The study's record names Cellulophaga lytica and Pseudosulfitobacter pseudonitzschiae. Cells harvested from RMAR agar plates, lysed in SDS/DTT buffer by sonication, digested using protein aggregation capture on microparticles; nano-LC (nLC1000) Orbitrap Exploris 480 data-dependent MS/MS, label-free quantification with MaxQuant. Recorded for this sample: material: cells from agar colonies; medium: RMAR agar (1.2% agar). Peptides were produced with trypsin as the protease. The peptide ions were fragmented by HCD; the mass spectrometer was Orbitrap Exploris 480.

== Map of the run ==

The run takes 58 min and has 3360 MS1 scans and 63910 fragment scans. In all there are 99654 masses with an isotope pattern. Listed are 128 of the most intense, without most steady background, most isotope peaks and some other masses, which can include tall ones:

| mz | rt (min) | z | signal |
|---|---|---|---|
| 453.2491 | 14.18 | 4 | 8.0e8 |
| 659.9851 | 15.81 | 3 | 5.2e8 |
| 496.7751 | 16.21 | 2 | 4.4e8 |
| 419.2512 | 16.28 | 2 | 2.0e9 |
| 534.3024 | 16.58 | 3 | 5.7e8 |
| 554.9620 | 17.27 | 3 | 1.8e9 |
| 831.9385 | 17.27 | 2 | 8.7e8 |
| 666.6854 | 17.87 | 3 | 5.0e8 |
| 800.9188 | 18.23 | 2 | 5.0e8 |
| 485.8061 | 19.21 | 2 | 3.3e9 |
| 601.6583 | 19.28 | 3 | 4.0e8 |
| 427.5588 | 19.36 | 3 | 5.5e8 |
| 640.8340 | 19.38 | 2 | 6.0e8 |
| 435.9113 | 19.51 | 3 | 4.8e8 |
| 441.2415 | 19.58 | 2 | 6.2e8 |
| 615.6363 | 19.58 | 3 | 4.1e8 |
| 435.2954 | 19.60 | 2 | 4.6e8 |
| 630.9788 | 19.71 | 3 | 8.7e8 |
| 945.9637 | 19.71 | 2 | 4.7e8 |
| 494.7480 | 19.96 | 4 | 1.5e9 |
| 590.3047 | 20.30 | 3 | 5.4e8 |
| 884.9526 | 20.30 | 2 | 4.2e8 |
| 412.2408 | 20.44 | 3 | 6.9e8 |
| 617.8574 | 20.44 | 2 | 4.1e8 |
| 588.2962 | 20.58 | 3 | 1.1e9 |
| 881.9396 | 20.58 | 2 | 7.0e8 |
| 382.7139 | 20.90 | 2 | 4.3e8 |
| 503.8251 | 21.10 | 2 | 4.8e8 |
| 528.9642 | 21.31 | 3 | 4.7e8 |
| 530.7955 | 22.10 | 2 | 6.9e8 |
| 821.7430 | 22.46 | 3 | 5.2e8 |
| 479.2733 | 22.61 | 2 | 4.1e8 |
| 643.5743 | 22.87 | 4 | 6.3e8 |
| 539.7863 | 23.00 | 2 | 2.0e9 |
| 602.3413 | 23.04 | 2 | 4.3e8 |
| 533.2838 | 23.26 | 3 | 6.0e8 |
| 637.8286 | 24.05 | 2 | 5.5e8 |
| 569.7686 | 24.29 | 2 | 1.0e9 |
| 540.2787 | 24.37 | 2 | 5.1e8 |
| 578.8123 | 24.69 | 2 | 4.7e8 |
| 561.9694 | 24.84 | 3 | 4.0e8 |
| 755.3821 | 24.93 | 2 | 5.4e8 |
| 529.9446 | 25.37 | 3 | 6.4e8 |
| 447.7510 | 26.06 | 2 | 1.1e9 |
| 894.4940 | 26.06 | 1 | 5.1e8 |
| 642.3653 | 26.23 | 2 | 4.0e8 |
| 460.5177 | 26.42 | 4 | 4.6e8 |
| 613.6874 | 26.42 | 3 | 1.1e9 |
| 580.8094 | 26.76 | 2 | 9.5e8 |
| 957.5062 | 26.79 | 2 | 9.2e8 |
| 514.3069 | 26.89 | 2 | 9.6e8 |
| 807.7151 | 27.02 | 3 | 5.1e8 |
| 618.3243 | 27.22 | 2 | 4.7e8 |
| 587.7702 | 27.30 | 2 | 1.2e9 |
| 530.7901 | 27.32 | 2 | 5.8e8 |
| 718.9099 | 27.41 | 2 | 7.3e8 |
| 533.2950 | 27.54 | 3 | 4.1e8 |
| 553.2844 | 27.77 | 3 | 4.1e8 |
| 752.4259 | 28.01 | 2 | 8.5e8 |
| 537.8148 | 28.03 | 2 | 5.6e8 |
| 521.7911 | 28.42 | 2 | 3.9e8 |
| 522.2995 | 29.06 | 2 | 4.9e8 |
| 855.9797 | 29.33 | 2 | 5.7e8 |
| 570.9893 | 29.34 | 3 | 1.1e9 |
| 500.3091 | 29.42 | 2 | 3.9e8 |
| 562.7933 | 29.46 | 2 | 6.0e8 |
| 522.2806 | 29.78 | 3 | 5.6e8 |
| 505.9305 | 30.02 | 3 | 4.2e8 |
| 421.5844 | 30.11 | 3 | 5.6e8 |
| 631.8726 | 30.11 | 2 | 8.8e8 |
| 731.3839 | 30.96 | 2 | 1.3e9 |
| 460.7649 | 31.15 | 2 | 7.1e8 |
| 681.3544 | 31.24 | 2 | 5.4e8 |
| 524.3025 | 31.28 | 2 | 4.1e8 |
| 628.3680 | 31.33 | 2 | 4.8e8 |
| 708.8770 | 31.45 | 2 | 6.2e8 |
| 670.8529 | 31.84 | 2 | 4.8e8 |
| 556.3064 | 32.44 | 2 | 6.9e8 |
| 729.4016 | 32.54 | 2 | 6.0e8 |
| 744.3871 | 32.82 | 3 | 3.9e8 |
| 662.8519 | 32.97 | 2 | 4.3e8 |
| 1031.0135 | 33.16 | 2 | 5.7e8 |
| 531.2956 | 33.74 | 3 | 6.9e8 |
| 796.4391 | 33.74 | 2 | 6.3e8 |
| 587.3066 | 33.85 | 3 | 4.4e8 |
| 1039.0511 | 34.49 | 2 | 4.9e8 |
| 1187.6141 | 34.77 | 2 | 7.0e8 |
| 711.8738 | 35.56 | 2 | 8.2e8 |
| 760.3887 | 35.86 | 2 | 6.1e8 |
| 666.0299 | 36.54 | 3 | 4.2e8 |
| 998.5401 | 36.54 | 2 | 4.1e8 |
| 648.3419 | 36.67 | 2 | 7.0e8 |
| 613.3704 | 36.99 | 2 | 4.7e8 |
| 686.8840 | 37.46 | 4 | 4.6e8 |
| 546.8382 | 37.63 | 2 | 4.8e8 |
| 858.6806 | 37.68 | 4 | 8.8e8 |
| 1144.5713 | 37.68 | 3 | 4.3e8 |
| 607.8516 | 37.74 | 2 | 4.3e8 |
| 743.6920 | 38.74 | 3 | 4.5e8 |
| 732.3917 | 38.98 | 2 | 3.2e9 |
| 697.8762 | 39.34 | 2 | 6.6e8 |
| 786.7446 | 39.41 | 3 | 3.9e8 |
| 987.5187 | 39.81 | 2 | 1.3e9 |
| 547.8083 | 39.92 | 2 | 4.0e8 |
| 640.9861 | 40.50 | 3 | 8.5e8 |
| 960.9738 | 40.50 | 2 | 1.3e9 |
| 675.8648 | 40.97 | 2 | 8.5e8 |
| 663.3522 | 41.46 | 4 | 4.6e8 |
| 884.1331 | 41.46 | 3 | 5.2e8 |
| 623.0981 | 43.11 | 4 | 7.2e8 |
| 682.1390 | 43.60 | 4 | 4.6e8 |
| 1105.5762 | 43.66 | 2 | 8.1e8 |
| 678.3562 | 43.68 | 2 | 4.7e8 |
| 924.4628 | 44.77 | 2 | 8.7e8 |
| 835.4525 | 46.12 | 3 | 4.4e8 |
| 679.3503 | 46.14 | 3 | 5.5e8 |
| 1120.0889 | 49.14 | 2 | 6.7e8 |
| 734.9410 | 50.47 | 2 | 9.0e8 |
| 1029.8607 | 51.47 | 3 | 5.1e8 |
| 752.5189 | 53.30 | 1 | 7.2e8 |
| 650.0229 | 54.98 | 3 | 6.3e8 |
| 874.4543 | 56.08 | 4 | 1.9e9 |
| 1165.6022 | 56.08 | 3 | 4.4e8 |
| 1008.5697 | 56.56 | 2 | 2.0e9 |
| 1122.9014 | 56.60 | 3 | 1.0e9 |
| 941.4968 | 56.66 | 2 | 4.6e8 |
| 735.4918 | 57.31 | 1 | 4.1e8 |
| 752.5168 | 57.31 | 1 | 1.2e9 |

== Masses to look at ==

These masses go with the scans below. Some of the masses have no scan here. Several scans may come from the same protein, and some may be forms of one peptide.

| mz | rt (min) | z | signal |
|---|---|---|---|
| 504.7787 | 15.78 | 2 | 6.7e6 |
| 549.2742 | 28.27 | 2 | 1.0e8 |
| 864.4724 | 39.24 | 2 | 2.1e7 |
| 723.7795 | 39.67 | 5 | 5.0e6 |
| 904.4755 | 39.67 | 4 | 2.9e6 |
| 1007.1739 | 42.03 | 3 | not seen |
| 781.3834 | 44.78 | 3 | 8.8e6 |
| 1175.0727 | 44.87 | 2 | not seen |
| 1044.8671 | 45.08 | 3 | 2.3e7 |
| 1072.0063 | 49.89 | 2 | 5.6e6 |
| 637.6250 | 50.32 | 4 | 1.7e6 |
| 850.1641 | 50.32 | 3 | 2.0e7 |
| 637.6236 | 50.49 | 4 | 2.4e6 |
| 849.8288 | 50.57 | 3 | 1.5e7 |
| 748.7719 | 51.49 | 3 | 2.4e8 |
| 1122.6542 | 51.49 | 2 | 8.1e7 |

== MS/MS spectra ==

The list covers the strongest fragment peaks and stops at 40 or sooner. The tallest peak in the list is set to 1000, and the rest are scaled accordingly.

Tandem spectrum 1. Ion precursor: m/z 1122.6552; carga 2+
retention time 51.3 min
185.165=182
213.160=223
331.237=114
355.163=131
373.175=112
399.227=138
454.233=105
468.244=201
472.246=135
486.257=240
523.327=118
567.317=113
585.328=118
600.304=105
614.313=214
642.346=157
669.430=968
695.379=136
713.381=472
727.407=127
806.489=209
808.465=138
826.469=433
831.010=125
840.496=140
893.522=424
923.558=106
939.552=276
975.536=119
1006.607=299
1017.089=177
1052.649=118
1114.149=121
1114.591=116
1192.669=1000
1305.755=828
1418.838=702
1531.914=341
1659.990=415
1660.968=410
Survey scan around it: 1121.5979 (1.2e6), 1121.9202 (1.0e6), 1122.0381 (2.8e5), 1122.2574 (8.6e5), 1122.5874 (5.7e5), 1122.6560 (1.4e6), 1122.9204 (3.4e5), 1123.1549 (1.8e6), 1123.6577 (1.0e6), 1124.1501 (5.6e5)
Interpreted peaks: 331.237 = y3; 669.430 = y7; 806.489 = y8; 893.522 = y9; 1006.607 = y10; 1192.669 = y12; 1305.755 = y13; 1418.838 = y14; 1531.914 = y15; 1659.990 = y17; 213.160 = b2; 399.227 = b4; 486.257 = b5; 585.328 = b6; 642.346 = b7; 713.381 = b8; 826.469 = b9; 939.552 = b10; 468.244 = b5-18; 567.317 = b6-18; 695.379 = b8-18; 808.465 = b9-18; 185.165 = a2; 1114.149 = precursor-17^2+; 373.175 = int. ADSV; 523.327 = int. PAGLIA
ID: VIADSVGALLLADISHPAGLIAK 99%
Source protein: Serine hydroxymethyltransferase (glyA, F0R9X8)

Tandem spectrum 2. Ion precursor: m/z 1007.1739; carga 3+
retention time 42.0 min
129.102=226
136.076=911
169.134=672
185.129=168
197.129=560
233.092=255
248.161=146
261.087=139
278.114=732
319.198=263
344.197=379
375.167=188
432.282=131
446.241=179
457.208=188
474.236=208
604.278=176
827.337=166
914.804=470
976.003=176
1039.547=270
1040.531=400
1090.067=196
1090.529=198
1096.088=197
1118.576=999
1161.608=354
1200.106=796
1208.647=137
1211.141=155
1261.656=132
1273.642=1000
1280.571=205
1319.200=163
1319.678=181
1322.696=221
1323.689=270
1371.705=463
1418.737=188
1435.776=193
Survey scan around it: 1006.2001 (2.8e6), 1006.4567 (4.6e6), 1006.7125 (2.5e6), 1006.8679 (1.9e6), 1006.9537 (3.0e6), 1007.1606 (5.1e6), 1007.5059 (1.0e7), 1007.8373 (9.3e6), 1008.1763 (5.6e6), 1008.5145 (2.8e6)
Interpreted peaks: 248.161 = y2; 319.198 = y3; 432.282 = y4; 1208.647 = y10; 1322.696 = y11; 1435.776 = y12; 976.003 = y17^2+; 1040.531 = y18^2+; 1090.067 = y19^2+; 1118.576 = y20^2+; 1200.106 = y21^2+; 1273.642 = y22^2+; 1371.705 = y24^2+; 914.804 = y24^3+; 278.114 = b2; 375.167 = b3; 474.236 = b4; 129.102 = y1-18; 1418.737 = y12-17; 261.087 = b2-17; 457.208 = b4-17; 604.278 = b5-17; 446.241 = a4; 169.134 = int. PV-28; 185.129 = int. IA; 197.129 = int. PV; 344.197 = int. PVF; 136.076 = imm(Y); 1323.689 = y11 isotope
ID: YNPVFYGVEEETGVLNYDKIQEIATK 99%
Source protein: Serine hydroxymethyltransferase (glyA, F0R9X8)

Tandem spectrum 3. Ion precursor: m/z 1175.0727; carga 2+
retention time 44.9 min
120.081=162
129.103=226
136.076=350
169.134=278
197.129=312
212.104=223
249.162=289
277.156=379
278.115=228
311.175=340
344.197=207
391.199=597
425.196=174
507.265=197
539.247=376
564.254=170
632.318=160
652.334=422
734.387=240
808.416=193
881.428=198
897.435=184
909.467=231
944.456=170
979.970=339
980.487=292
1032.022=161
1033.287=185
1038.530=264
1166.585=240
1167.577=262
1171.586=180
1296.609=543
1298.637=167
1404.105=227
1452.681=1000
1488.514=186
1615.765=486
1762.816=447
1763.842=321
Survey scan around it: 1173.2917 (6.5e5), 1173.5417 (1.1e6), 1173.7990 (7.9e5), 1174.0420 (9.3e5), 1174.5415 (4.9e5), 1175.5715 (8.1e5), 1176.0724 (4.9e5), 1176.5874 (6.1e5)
Interpreted peaks: 425.196 = y3; 539.247 = y4; 652.334 = y5; 808.416 = y7; 909.467 = y8; 1038.530 = y9; 1296.609 = y11; 1452.681 = y13; 1615.765 = y14; 1762.816 = y15; 979.970 = y17^2+; 277.156 = b2; 391.199 = b3; 734.387 = b6; 897.435 = b7; 129.103 = y1-18; 249.162 = a2; 169.134 = int. PV-28; 197.129 = int. PV; 212.104 = int. NP; 278.115 = int. YN; 344.197 = int. PVF; 120.081 = imm(F); 136.076 = imm(Y)
ID: LYNPVFYGVEEETGVLNYDK 99%
Source protein: Serine hydroxymethyltransferase (glyA, F0R9X8)

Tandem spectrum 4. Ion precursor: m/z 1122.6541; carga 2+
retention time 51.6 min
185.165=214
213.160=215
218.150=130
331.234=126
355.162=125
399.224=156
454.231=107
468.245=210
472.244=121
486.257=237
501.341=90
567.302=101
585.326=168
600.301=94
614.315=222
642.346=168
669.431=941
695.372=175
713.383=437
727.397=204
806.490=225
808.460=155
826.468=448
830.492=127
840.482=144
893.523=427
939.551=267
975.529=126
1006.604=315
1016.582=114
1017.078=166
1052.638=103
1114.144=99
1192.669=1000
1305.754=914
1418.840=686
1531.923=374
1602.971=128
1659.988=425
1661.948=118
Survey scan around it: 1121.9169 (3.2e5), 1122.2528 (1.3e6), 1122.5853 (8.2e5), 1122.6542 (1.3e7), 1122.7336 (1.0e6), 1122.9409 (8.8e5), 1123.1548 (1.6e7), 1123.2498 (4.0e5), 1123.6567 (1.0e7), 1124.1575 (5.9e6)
Same precursor as scan 1 and at about the same time. The peaks in common include that scan's y8, y9, y10, y12, y13, y14, y15 and y17.
Interpreted peaks: 218.150 = y2; 331.234 = y3; 501.341 = y5; 669.431 = y7; 806.490 = y8; 893.523 = y9; 1006.604 = y10; 1192.669 = y12; 1305.754 = y13; 1418.840 = y14; 1531.923 = y15; 1602.971 = y16; 1659.988 = y17; 830.492 = y17^2+; 1016.582 = y21^2+; 213.160 = b2; 399.224 = b4; 486.257 = b5; 585.326 = b6; 642.346 = b7; 713.383 = b8; 826.468 = b9; 939.551 = b10; 1052.638 = b11; 468.245 = b5-18; 695.372 = b8-18; 808.460 = b9-18; 185.165 = a2; 1114.144 = precursor-17^2+; 1017.078 = y21^2+ isotope
ID: VIADSVGALLLADISHPAGLIAK 99%
Source protein: Serine hydroxymethyltransferase (glyA, F0R9X8)

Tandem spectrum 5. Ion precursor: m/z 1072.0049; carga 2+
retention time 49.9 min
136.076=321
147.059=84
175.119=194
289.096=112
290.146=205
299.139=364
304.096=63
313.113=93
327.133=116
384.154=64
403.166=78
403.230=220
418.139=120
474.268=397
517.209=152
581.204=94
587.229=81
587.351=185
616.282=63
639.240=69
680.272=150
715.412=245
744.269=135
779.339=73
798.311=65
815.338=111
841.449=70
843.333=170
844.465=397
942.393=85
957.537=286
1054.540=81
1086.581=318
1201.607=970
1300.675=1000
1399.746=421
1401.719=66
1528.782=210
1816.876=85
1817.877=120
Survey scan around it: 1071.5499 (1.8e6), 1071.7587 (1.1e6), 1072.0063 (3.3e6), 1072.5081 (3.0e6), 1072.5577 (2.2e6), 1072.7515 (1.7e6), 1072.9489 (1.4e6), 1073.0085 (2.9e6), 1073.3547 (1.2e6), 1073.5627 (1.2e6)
Interpreted peaks: 175.119 = y1; 290.146 = y2; 403.230 = y3; 474.268 = y4; 587.351 = y5; 715.412 = y6; 957.537 = y8; 1086.581 = y9; 1201.607 = y10; 1300.675 = y11; 1399.746 = y12; 1528.782 = y13; 1816.876 = y16; 327.133 = b2; 384.154 = b3; 744.269 = b6; 843.333 = b7; 942.393 = b8; 299.139 = a2; 815.338 = a7; 289.096 = int. GGC[+71.0371]; 304.096 = int. C[+71.0371]E; 403.166 = int. C[+71.0371]EV; 418.139 = int. GGC[+71.0371]E; 136.076 = imm(Y); 1817.877 = y16 isotope
ID: YYGGC[+71.0371]EVVDEIEQLAIDR 90%
Source protein: Serine hydroxymethyltransferase (glyA, F0R9X8)

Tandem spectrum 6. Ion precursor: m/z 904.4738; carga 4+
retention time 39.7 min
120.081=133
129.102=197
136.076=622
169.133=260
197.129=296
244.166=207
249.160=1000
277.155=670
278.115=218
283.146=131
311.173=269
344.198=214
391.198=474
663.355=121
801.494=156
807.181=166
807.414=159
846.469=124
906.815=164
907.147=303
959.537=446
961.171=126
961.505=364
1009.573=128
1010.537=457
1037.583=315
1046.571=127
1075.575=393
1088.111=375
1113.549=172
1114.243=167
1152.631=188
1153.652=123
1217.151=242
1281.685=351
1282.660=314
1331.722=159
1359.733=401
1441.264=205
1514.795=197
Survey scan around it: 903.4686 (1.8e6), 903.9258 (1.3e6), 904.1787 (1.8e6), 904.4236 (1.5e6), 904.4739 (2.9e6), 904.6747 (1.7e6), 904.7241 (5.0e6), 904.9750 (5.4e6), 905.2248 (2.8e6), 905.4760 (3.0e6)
Interpreted peaks: 244.166 = y2; 801.494 = y7; 959.537 = y16^2+; 1037.583 = y18^2+; 1088.111 = y19^2+; 1152.631 = y20^2+; 1217.151 = y21^2+; 1281.685 = y22^2+; 1359.733 = y24^2+; 906.815 = y24^3+; 1441.264 = y25^2+; 961.171 = y25^3+; 1514.795 = y26^2+; 1075.575 = y28^3+; 277.155 = b2; 391.198 = b3; 129.102 = y1-18; 1153.652 = y10-18; 249.160 = a2; 169.133 = int. PV-28; 197.129 = int. PV; 278.115 = int. YN; 311.173 = int. NPV; 344.198 = int. PVF; 663.355 = int. PVFYGV; 120.081 = imm(F); 136.076 = imm(Y); 907.147 = y24^3+ isotope; 961.505 = y25^3+ isotope
ID: LYNPVFYGVEEETGVLNYDKIQEIATKEKPK 90%
Source protein: Serine hydroxymethyltransferase (glyA, F0R9X8)

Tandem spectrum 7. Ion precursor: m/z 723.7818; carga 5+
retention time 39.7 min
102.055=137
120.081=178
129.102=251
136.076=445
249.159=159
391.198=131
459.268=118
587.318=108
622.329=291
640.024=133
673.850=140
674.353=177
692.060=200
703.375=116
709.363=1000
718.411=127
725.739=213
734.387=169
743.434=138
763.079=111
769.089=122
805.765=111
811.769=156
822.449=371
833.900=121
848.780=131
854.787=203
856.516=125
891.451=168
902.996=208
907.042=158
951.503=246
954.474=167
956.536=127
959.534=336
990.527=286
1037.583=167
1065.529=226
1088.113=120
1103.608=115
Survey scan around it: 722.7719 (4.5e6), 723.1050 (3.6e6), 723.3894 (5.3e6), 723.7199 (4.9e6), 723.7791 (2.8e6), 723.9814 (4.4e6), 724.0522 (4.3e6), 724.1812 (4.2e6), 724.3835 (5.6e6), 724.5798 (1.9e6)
Same neutral mass as scan 6, in a different charge state and at about the same time. Shared peaks include scan 6's b3, y16^2+, y18^2+ and y19^2+.
Interpreted peaks: 902.996 = y15^2+; 959.534 = y16^2+; 640.024 = y16^3+; 1037.583 = y18^2+; 692.060 = y18^3+; 1088.113 = y19^2+; 725.739 = y19^3+; 811.769 = y21^3+; 854.787 = y22^3+; 391.198 = b3; 587.318 = b5; 734.387 = b6; 954.474 = b8; 129.102 = y1-18; 249.159 = a2; 102.055 = imm(E); 120.081 = imm(F); 136.076 = imm(Y)
ID: LYNPVFYGVEEETGVLNYDKIQEIATKEKPK 90%
Source protein: Serine hydroxymethyltransferase (glyA, F0R9X8)
Likely also present: FKAEQVSTVLNEISYQVGR (3+), giving 459.268 = y4; 622.329 = y5; 703.375 = b6; 709.363 = y6; 822.449 = y7; 990.527 = b9; 1065.529 = y9; 1103.608 = b10

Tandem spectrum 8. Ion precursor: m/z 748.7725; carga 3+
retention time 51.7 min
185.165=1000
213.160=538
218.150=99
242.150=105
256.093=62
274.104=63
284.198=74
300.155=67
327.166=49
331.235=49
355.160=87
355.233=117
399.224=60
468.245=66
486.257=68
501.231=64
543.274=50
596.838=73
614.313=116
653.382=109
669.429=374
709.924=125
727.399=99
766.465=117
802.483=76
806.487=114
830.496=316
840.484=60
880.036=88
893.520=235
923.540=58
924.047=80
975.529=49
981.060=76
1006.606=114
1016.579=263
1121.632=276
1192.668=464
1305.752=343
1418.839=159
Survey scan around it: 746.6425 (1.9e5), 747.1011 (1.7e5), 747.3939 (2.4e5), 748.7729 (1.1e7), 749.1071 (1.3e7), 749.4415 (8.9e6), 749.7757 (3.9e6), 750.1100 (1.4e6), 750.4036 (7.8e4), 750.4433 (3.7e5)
The same neutral mass as scan 1, at another charge and at about the same time. Recurring here: that scan's y3, y7, y8, y9, y10, y12, y13 and y14.
Interpreted peaks: 218.150 = y2; 331.235 = y3; 669.429 = y7; 806.487 = y8; 893.520 = y9; 1006.606 = y10; 1121.632 = y11; 1192.668 = y12; 596.838 = y12^2+; 1305.752 = y13; 653.382 = y13^2+; 1418.839 = y14; 709.924 = y14^2+; 766.465 = y15^2+; 830.496 = y17^2+; 880.036 = y18^2+; 923.540 = y19^2+; 981.060 = y20^2+; 1016.579 = y21^2+; 213.160 = b2; 284.198 = b3; 399.224 = b4; 486.257 = b5; 468.245 = b5-18; 185.165 = a2; 242.150 = int. GAL; 256.093 = int. ADS-18; 274.104 = int. ADS; 300.155 = int. IAD; 355.233 = int. GALL; 924.047 = y19^2+ isotope
ID: VIADSVGALLLADISHPAGLIAK 99%
Source protein: Serine hydroxymethyltransferase (glyA, F0R9X8)

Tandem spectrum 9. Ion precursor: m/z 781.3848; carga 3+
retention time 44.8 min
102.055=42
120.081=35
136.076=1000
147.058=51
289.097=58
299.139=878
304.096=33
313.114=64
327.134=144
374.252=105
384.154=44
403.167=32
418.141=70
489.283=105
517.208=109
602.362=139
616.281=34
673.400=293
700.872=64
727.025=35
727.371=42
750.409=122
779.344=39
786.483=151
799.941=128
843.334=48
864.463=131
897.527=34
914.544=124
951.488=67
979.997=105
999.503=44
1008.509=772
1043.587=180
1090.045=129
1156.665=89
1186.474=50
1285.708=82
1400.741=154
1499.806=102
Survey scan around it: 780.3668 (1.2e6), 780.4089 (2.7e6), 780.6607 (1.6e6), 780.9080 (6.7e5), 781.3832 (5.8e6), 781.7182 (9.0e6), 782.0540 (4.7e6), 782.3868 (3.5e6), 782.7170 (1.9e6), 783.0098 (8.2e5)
Compared with scan 5, the neutral mass is about 199.14 Da heavier. Recurring here: that scan's b2, b3 and b7. Shifted by that mass: that scan's y1 to 374.252 (y3 here), y2 to 489.283 (y4 here), y3 to 602.362 (y5 here), y4 to 673.400 (y6 here), y5 to 786.483 (y7 here).
Interpreted peaks: 374.252 = y3; 489.283 = y4; 602.362 = y5; 673.400 = y6; 786.483 = y7; 914.544 = y8; 1043.587 = y9; 1156.665 = y10; 1285.708 = y11; 1400.741 = y12; 700.872 = y12^2+; 1499.806 = y13; 750.409 = y13^2+; 799.941 = y14^2+; 864.463 = y15^2+; 951.488 = y16^2+; 979.997 = y17^2+; 1008.509 = y18^2+; 1090.045 = y19^2+; 727.025 = y19^3+; 327.134 = b2; 384.154 = b3; 843.334 = b7; 1186.474 = b10; 999.503 = y18-18^2+; 299.139 = a2; 289.097 = int. GGC[+71.0371]; 304.096 = int. C[+71.0371]E; 403.167 = int. C[+71.0371]EV; 418.141 = int. GGC[+71.0371]E; 102.055 = imm(E); 136.076 = imm(Y)
ID: YYGGC[+71.0371]EVVDEIEQLAIDRAK 90%
Source protein: Serine hydroxymethyltransferase (glyA, F0R9X8)

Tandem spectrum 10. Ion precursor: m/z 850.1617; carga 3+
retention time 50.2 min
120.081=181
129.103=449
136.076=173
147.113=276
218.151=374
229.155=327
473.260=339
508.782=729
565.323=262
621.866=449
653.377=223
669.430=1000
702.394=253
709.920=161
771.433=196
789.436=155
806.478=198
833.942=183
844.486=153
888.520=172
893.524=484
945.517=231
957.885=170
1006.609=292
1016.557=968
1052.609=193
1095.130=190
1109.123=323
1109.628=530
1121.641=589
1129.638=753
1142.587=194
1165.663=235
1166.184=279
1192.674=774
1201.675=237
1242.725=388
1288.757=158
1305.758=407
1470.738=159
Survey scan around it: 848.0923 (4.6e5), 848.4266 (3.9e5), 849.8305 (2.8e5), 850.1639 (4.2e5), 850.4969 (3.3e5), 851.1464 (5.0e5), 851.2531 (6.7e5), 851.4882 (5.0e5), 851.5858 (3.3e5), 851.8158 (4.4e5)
Interpreted peaks: 147.113 = y1; 218.151 = y2; 669.430 = y7; 893.524 = y9; 1006.609 = y10; 1121.641 = y11; 1192.674 = y12; 1305.758 = y13; 653.377 = y13^2+; 709.920 = y14^2+; 702.394 = b6; 789.436 = b7; 945.517 = b9; 473.260 = b9^2+; 1016.557 = b10; 508.782 = b10^2+; 1129.638 = b11; 565.323 = b11^2+; 1242.725 = b12; 621.866 = b12^2+; 771.433 = b15^2+; 1109.123 = b22^2+; 1165.663 = b23^2+; 129.103 = y1-18; 120.081 = imm(F); 1109.628 = b22^2+ isotope
ID: FRVIADSVGALLLADISHPAGLIAK with an M+1 precursor 99%
Source protein: Serine hydroxymethyltransferase (glyA, F0R9X8)

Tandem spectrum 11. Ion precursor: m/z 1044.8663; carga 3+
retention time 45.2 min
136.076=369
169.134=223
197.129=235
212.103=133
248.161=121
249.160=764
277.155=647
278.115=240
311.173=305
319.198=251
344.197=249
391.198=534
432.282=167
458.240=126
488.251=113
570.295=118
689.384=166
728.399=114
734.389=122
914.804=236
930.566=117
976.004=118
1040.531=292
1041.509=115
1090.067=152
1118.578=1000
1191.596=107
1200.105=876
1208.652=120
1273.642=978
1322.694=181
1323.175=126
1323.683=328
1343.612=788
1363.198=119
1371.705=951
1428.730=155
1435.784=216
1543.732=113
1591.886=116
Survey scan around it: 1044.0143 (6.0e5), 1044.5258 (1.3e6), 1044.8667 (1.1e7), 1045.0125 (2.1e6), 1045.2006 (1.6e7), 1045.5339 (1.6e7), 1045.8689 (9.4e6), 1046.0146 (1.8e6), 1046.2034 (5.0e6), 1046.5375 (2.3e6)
Against scan 2, the neutral mass is about 113.08 Da heavier. Recurring here: that scan's y17^2+, y18^2+, y19^2+, y20^2+, y21^2+, y22^2+, y24^2+ and y24^3+. Moved by the same mass: that scan's b2 to 391.198 (b3 here), b3 to 488.251 (b4 here).
Interpreted peaks: 248.161 = y2; 319.198 = y3; 432.282 = y4; 689.384 = y6; 930.566 = y8; 1208.652 = y10; 1322.694 = y11; 1435.784 = y12; 1591.886 = y14; 976.004 = y17^2+; 1040.531 = y18^2+; 1090.067 = y19^2+; 1118.578 = y20^2+; 1200.105 = y21^2+; 1273.642 = y22^2+; 1323.175 = y23^2+; 1371.705 = y24^2+; 914.804 = y24^3+; 1428.730 = y25^2+; 277.155 = b2; 391.198 = b3; 488.251 = b4; 734.389 = b6; 1191.596 = y21-17^2+; 1363.198 = y24-17^2+; 570.295 = b5-17; 249.160 = a2; 169.134 = int. PV-28; 197.129 = int. PV; 212.103 = int. NP; 278.115 = int. YN; 311.173 = int. NPV; 344.197 = int. PVF; 458.240 = int. NPVF; 136.076 = imm(Y); 1323.683 = y23^2+ isotope
ID: LYNPVFYGVEEETGVLNYDKIQEIATK 99%
Source protein: Serine hydroxymethyltransferase (glyA, F0R9X8)

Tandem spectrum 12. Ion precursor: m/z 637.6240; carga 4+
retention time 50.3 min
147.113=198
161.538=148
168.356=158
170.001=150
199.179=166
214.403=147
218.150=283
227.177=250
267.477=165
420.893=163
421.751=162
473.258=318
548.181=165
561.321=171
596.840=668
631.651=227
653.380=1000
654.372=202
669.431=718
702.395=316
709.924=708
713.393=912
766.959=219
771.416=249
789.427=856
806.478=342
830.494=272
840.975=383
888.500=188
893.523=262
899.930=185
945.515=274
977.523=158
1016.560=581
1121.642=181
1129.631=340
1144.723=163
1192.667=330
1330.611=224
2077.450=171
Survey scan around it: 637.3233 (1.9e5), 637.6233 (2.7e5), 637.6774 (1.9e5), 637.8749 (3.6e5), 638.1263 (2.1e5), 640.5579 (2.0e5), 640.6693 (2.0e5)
Relative to scan 1, this peptide measures about 303.17 Da heavier. Recurring here: scan 1's y7, y8, y9 and y12. Shifted by that mass: that scan's b4 to 702.395 (b6 here), b5 to 789.427 (b7 here), b6 to 888.500 (b8 here), b7 to 945.515 (b9 here), b8 to 1016.560 (b10 here).
Interpreted peaks: 147.113 = y1; 218.150 = y2; 669.431 = y7; 806.478 = y8; 893.523 = y9; 1121.642 = y11; 561.321 = y11^2+; 1192.667 = y12; 596.840 = y12^2+; 653.380 = y13^2+; 709.924 = y14^2+; 830.494 = y17^2+; 654.372 = y20^3+; 702.395 = b6; 789.427 = b7; 888.500 = b8; 945.515 = b9; 473.258 = b9^2+; 1016.560 = b10; 1129.631 = b11; 771.416 = b7-18; 199.179 = int. LL-28; 227.177 = int. LL
ID: FRVIADSVGALLLADISHPAGLIAK 99%
Source protein: Serine hydroxymethyltransferase (glyA, F0R9X8)

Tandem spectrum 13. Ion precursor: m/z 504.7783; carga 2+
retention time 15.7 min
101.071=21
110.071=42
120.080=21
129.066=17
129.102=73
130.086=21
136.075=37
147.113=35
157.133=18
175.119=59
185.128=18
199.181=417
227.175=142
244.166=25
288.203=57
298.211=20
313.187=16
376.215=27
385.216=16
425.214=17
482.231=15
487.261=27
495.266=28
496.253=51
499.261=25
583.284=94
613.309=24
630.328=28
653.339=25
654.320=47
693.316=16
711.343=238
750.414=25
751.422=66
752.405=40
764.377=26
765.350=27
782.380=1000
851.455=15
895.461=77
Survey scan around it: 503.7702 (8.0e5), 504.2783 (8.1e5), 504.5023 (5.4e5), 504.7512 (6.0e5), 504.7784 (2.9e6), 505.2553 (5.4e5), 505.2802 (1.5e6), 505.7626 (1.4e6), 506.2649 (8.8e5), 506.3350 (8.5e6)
Interpreted peaks: 175.119 = y1; 425.214 = y3; 496.253 = y4; 583.284 = y5; 654.320 = y6; 711.343 = y7; 782.380 = y8; 895.461 = y9; 227.175 = b2; 298.211 = b3; 765.350 = y8-17; 199.181 = a2; 101.071 = int. AG-28; 129.066 = int. AG; 157.133 = int. IA-28; 185.128 = int. IA; 313.187 = int. IAGA; 136.075 = imm(Y)
ID: IIAGASAYSR 99%
Source protein: Serine hydroxymethyltransferase (glyA, F0R9X8)

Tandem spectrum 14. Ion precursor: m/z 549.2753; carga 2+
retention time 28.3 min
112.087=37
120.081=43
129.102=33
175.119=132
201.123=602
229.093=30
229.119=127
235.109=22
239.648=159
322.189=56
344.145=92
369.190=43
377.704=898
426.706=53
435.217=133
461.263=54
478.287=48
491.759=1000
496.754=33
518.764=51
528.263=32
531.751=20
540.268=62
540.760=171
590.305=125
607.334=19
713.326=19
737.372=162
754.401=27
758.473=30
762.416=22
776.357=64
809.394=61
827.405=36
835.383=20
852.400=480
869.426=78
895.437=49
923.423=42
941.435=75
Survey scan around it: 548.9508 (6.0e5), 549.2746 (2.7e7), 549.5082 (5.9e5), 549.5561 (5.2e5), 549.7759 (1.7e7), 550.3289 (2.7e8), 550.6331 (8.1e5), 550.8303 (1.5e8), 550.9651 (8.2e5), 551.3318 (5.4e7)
Interpreted peaks: 175.119 = y1; 322.189 = y2; 478.287 = y3; 607.334 = y4; 754.401 = y5; 377.704 = y5^2+; 869.426 = y6; 435.217 = y6^2+; 491.759 = y7^2+; 229.119 = b2; 344.145 = b3; 776.357 = b6; 923.423 = b7; 461.263 = y3-17; 590.305 = y4-17; 737.372 = y5-17; 369.190 = y5-17^2+; 852.400 = y6-17; 426.706 = y6-17^2+; 201.123 = a2; 895.437 = a7; 540.268 = precursor-18^2+; 540.760 = precursor-17^2+; 112.087 = imm(R-17); 120.081 = imm(F)
ID: DIDFERFR 99%
Source protein: Serine hydroxymethyltransferase (glyA, F0R9X8)

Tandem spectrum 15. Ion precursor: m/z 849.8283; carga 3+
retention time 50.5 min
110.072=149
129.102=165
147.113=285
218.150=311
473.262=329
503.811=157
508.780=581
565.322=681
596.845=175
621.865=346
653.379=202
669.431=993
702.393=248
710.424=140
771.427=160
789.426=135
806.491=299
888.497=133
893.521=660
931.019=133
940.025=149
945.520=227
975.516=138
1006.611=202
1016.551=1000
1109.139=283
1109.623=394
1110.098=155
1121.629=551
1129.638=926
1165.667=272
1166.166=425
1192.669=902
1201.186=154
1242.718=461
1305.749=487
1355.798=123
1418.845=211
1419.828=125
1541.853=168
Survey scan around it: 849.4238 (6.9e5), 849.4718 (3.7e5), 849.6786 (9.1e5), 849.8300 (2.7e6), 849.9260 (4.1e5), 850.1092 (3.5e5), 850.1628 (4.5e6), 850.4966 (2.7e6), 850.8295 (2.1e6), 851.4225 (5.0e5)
Same neutral mass as scan 12, in a different charge state and at about the same time. The peaks in common include scan 12's y2, y7, y8, y9, y11, y12, y12^2+ and y13^2+.
Interpreted peaks: 147.113 = y1; 218.150 = y2; 669.431 = y7; 806.491 = y8; 893.521 = y9; 1006.611 = y10; 503.811 = y10^2+; 1121.629 = y11; 1192.669 = y12; 596.845 = y12^2+; 1305.749 = y13; 653.379 = y13^2+; 1418.845 = y14; 702.393 = b6; 789.426 = b7; 888.497 = b8; 945.520 = b9; 473.262 = b9^2+; 1016.551 = b10; 508.780 = b10^2+; 1129.638 = b11; 565.322 = b11^2+; 1242.718 = b12; 621.865 = b12^2+; 1355.798 = b13; 940.025 = b18^2+; 1165.667 = b23^2+; 1201.186 = b24^2+; 129.102 = y1-18; 931.019 = b18-18^2+; 110.072 = imm(H); 1166.166 = b23^2+ isotope
ID: FRVIADSVGALLLADISHPAGLIAK 99%
Source protein: Serine hydroxymethyltransferase (glyA, F0R9X8)

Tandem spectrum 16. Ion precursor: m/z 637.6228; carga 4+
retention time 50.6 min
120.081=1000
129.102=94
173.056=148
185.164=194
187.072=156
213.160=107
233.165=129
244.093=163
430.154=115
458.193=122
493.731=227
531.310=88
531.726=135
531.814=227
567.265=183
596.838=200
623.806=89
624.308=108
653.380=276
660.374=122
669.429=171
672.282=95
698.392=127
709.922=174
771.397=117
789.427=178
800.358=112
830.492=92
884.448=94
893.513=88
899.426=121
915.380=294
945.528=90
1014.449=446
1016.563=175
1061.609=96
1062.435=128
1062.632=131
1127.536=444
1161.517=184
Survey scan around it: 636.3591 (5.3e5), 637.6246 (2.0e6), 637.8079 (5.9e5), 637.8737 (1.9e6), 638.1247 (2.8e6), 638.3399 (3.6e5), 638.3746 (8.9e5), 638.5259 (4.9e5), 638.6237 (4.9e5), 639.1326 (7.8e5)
The same neutral mass as scan 15, at another charge and at about the same time. Recurring here: scan 15's b7, b10, y7, y9, y12^2+ and y13^2+.
Interpreted peaks: 669.429 = y7; 893.513 = y9; 596.838 = y12^2+; 653.380 = y13^2+; 709.922 = y14^2+; 830.492 = y17^2+; 789.427 = b7; 1016.563 = b10; 129.102 = y1-18; 120.081 = imm(F)
ID: FRVIADSVGALLLADISHPAGLIAK 90%
Source protein: Serine hydroxymethyltransferase (glyA, F0R9X8)

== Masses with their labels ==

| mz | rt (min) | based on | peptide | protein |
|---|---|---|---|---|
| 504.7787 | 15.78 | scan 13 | IIAGASAYSR | glyA |
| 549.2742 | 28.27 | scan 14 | DIDFERFR | glyA |
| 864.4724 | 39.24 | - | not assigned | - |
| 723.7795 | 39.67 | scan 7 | LYNPVFYGVEEETGVLNYDKIQEIATKEKPK | glyA |
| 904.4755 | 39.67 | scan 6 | LYNPVFYGVEEETGVLNYDKIQEIATKEKPK | glyA |
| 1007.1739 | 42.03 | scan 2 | YNPVFYGVEEETGVLNYDKIQEIATK | glyA |
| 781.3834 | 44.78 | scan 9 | YYGGC[+71.0371]EVVDEIEQLAIDRAK | glyA |
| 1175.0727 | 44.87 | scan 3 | LYNPVFYGVEEETGVLNYDK | glyA |
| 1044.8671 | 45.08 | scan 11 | LYNPVFYGVEEETGVLNYDKIQEIATK | glyA |
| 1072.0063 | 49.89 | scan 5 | YYGGC[+71.0371]EVVDEIEQLAIDR | glyA |
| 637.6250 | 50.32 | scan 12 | FRVIADSVGALLLADISHPAGLIAK | glyA |
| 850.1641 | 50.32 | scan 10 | FRVIADSVGALLLADISHPAGLIAK with an M+1 precursor | glyA |
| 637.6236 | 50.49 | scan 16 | FRVIADSVGALLLADISHPAGLIAK | glyA |
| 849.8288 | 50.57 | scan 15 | FRVIADSVGALLLADISHPAGLIAK | glyA |
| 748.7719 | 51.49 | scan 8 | VIADSVGALLLADISHPAGLIAK | glyA |
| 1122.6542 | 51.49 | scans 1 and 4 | VIADSVGALLLADISHPAGLIAK | glyA |

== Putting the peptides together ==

- Scans 1, 2, 3, 4, 5, 6, 7, 8, 9, 10, 11, 12, 13, 14, 15 and 16: 10 peptides of Serine hydroxymethyltransferase (glyA, F0R9X8). These scans cover residues 56-75, 131-161 and 163-203 of its 423 residues.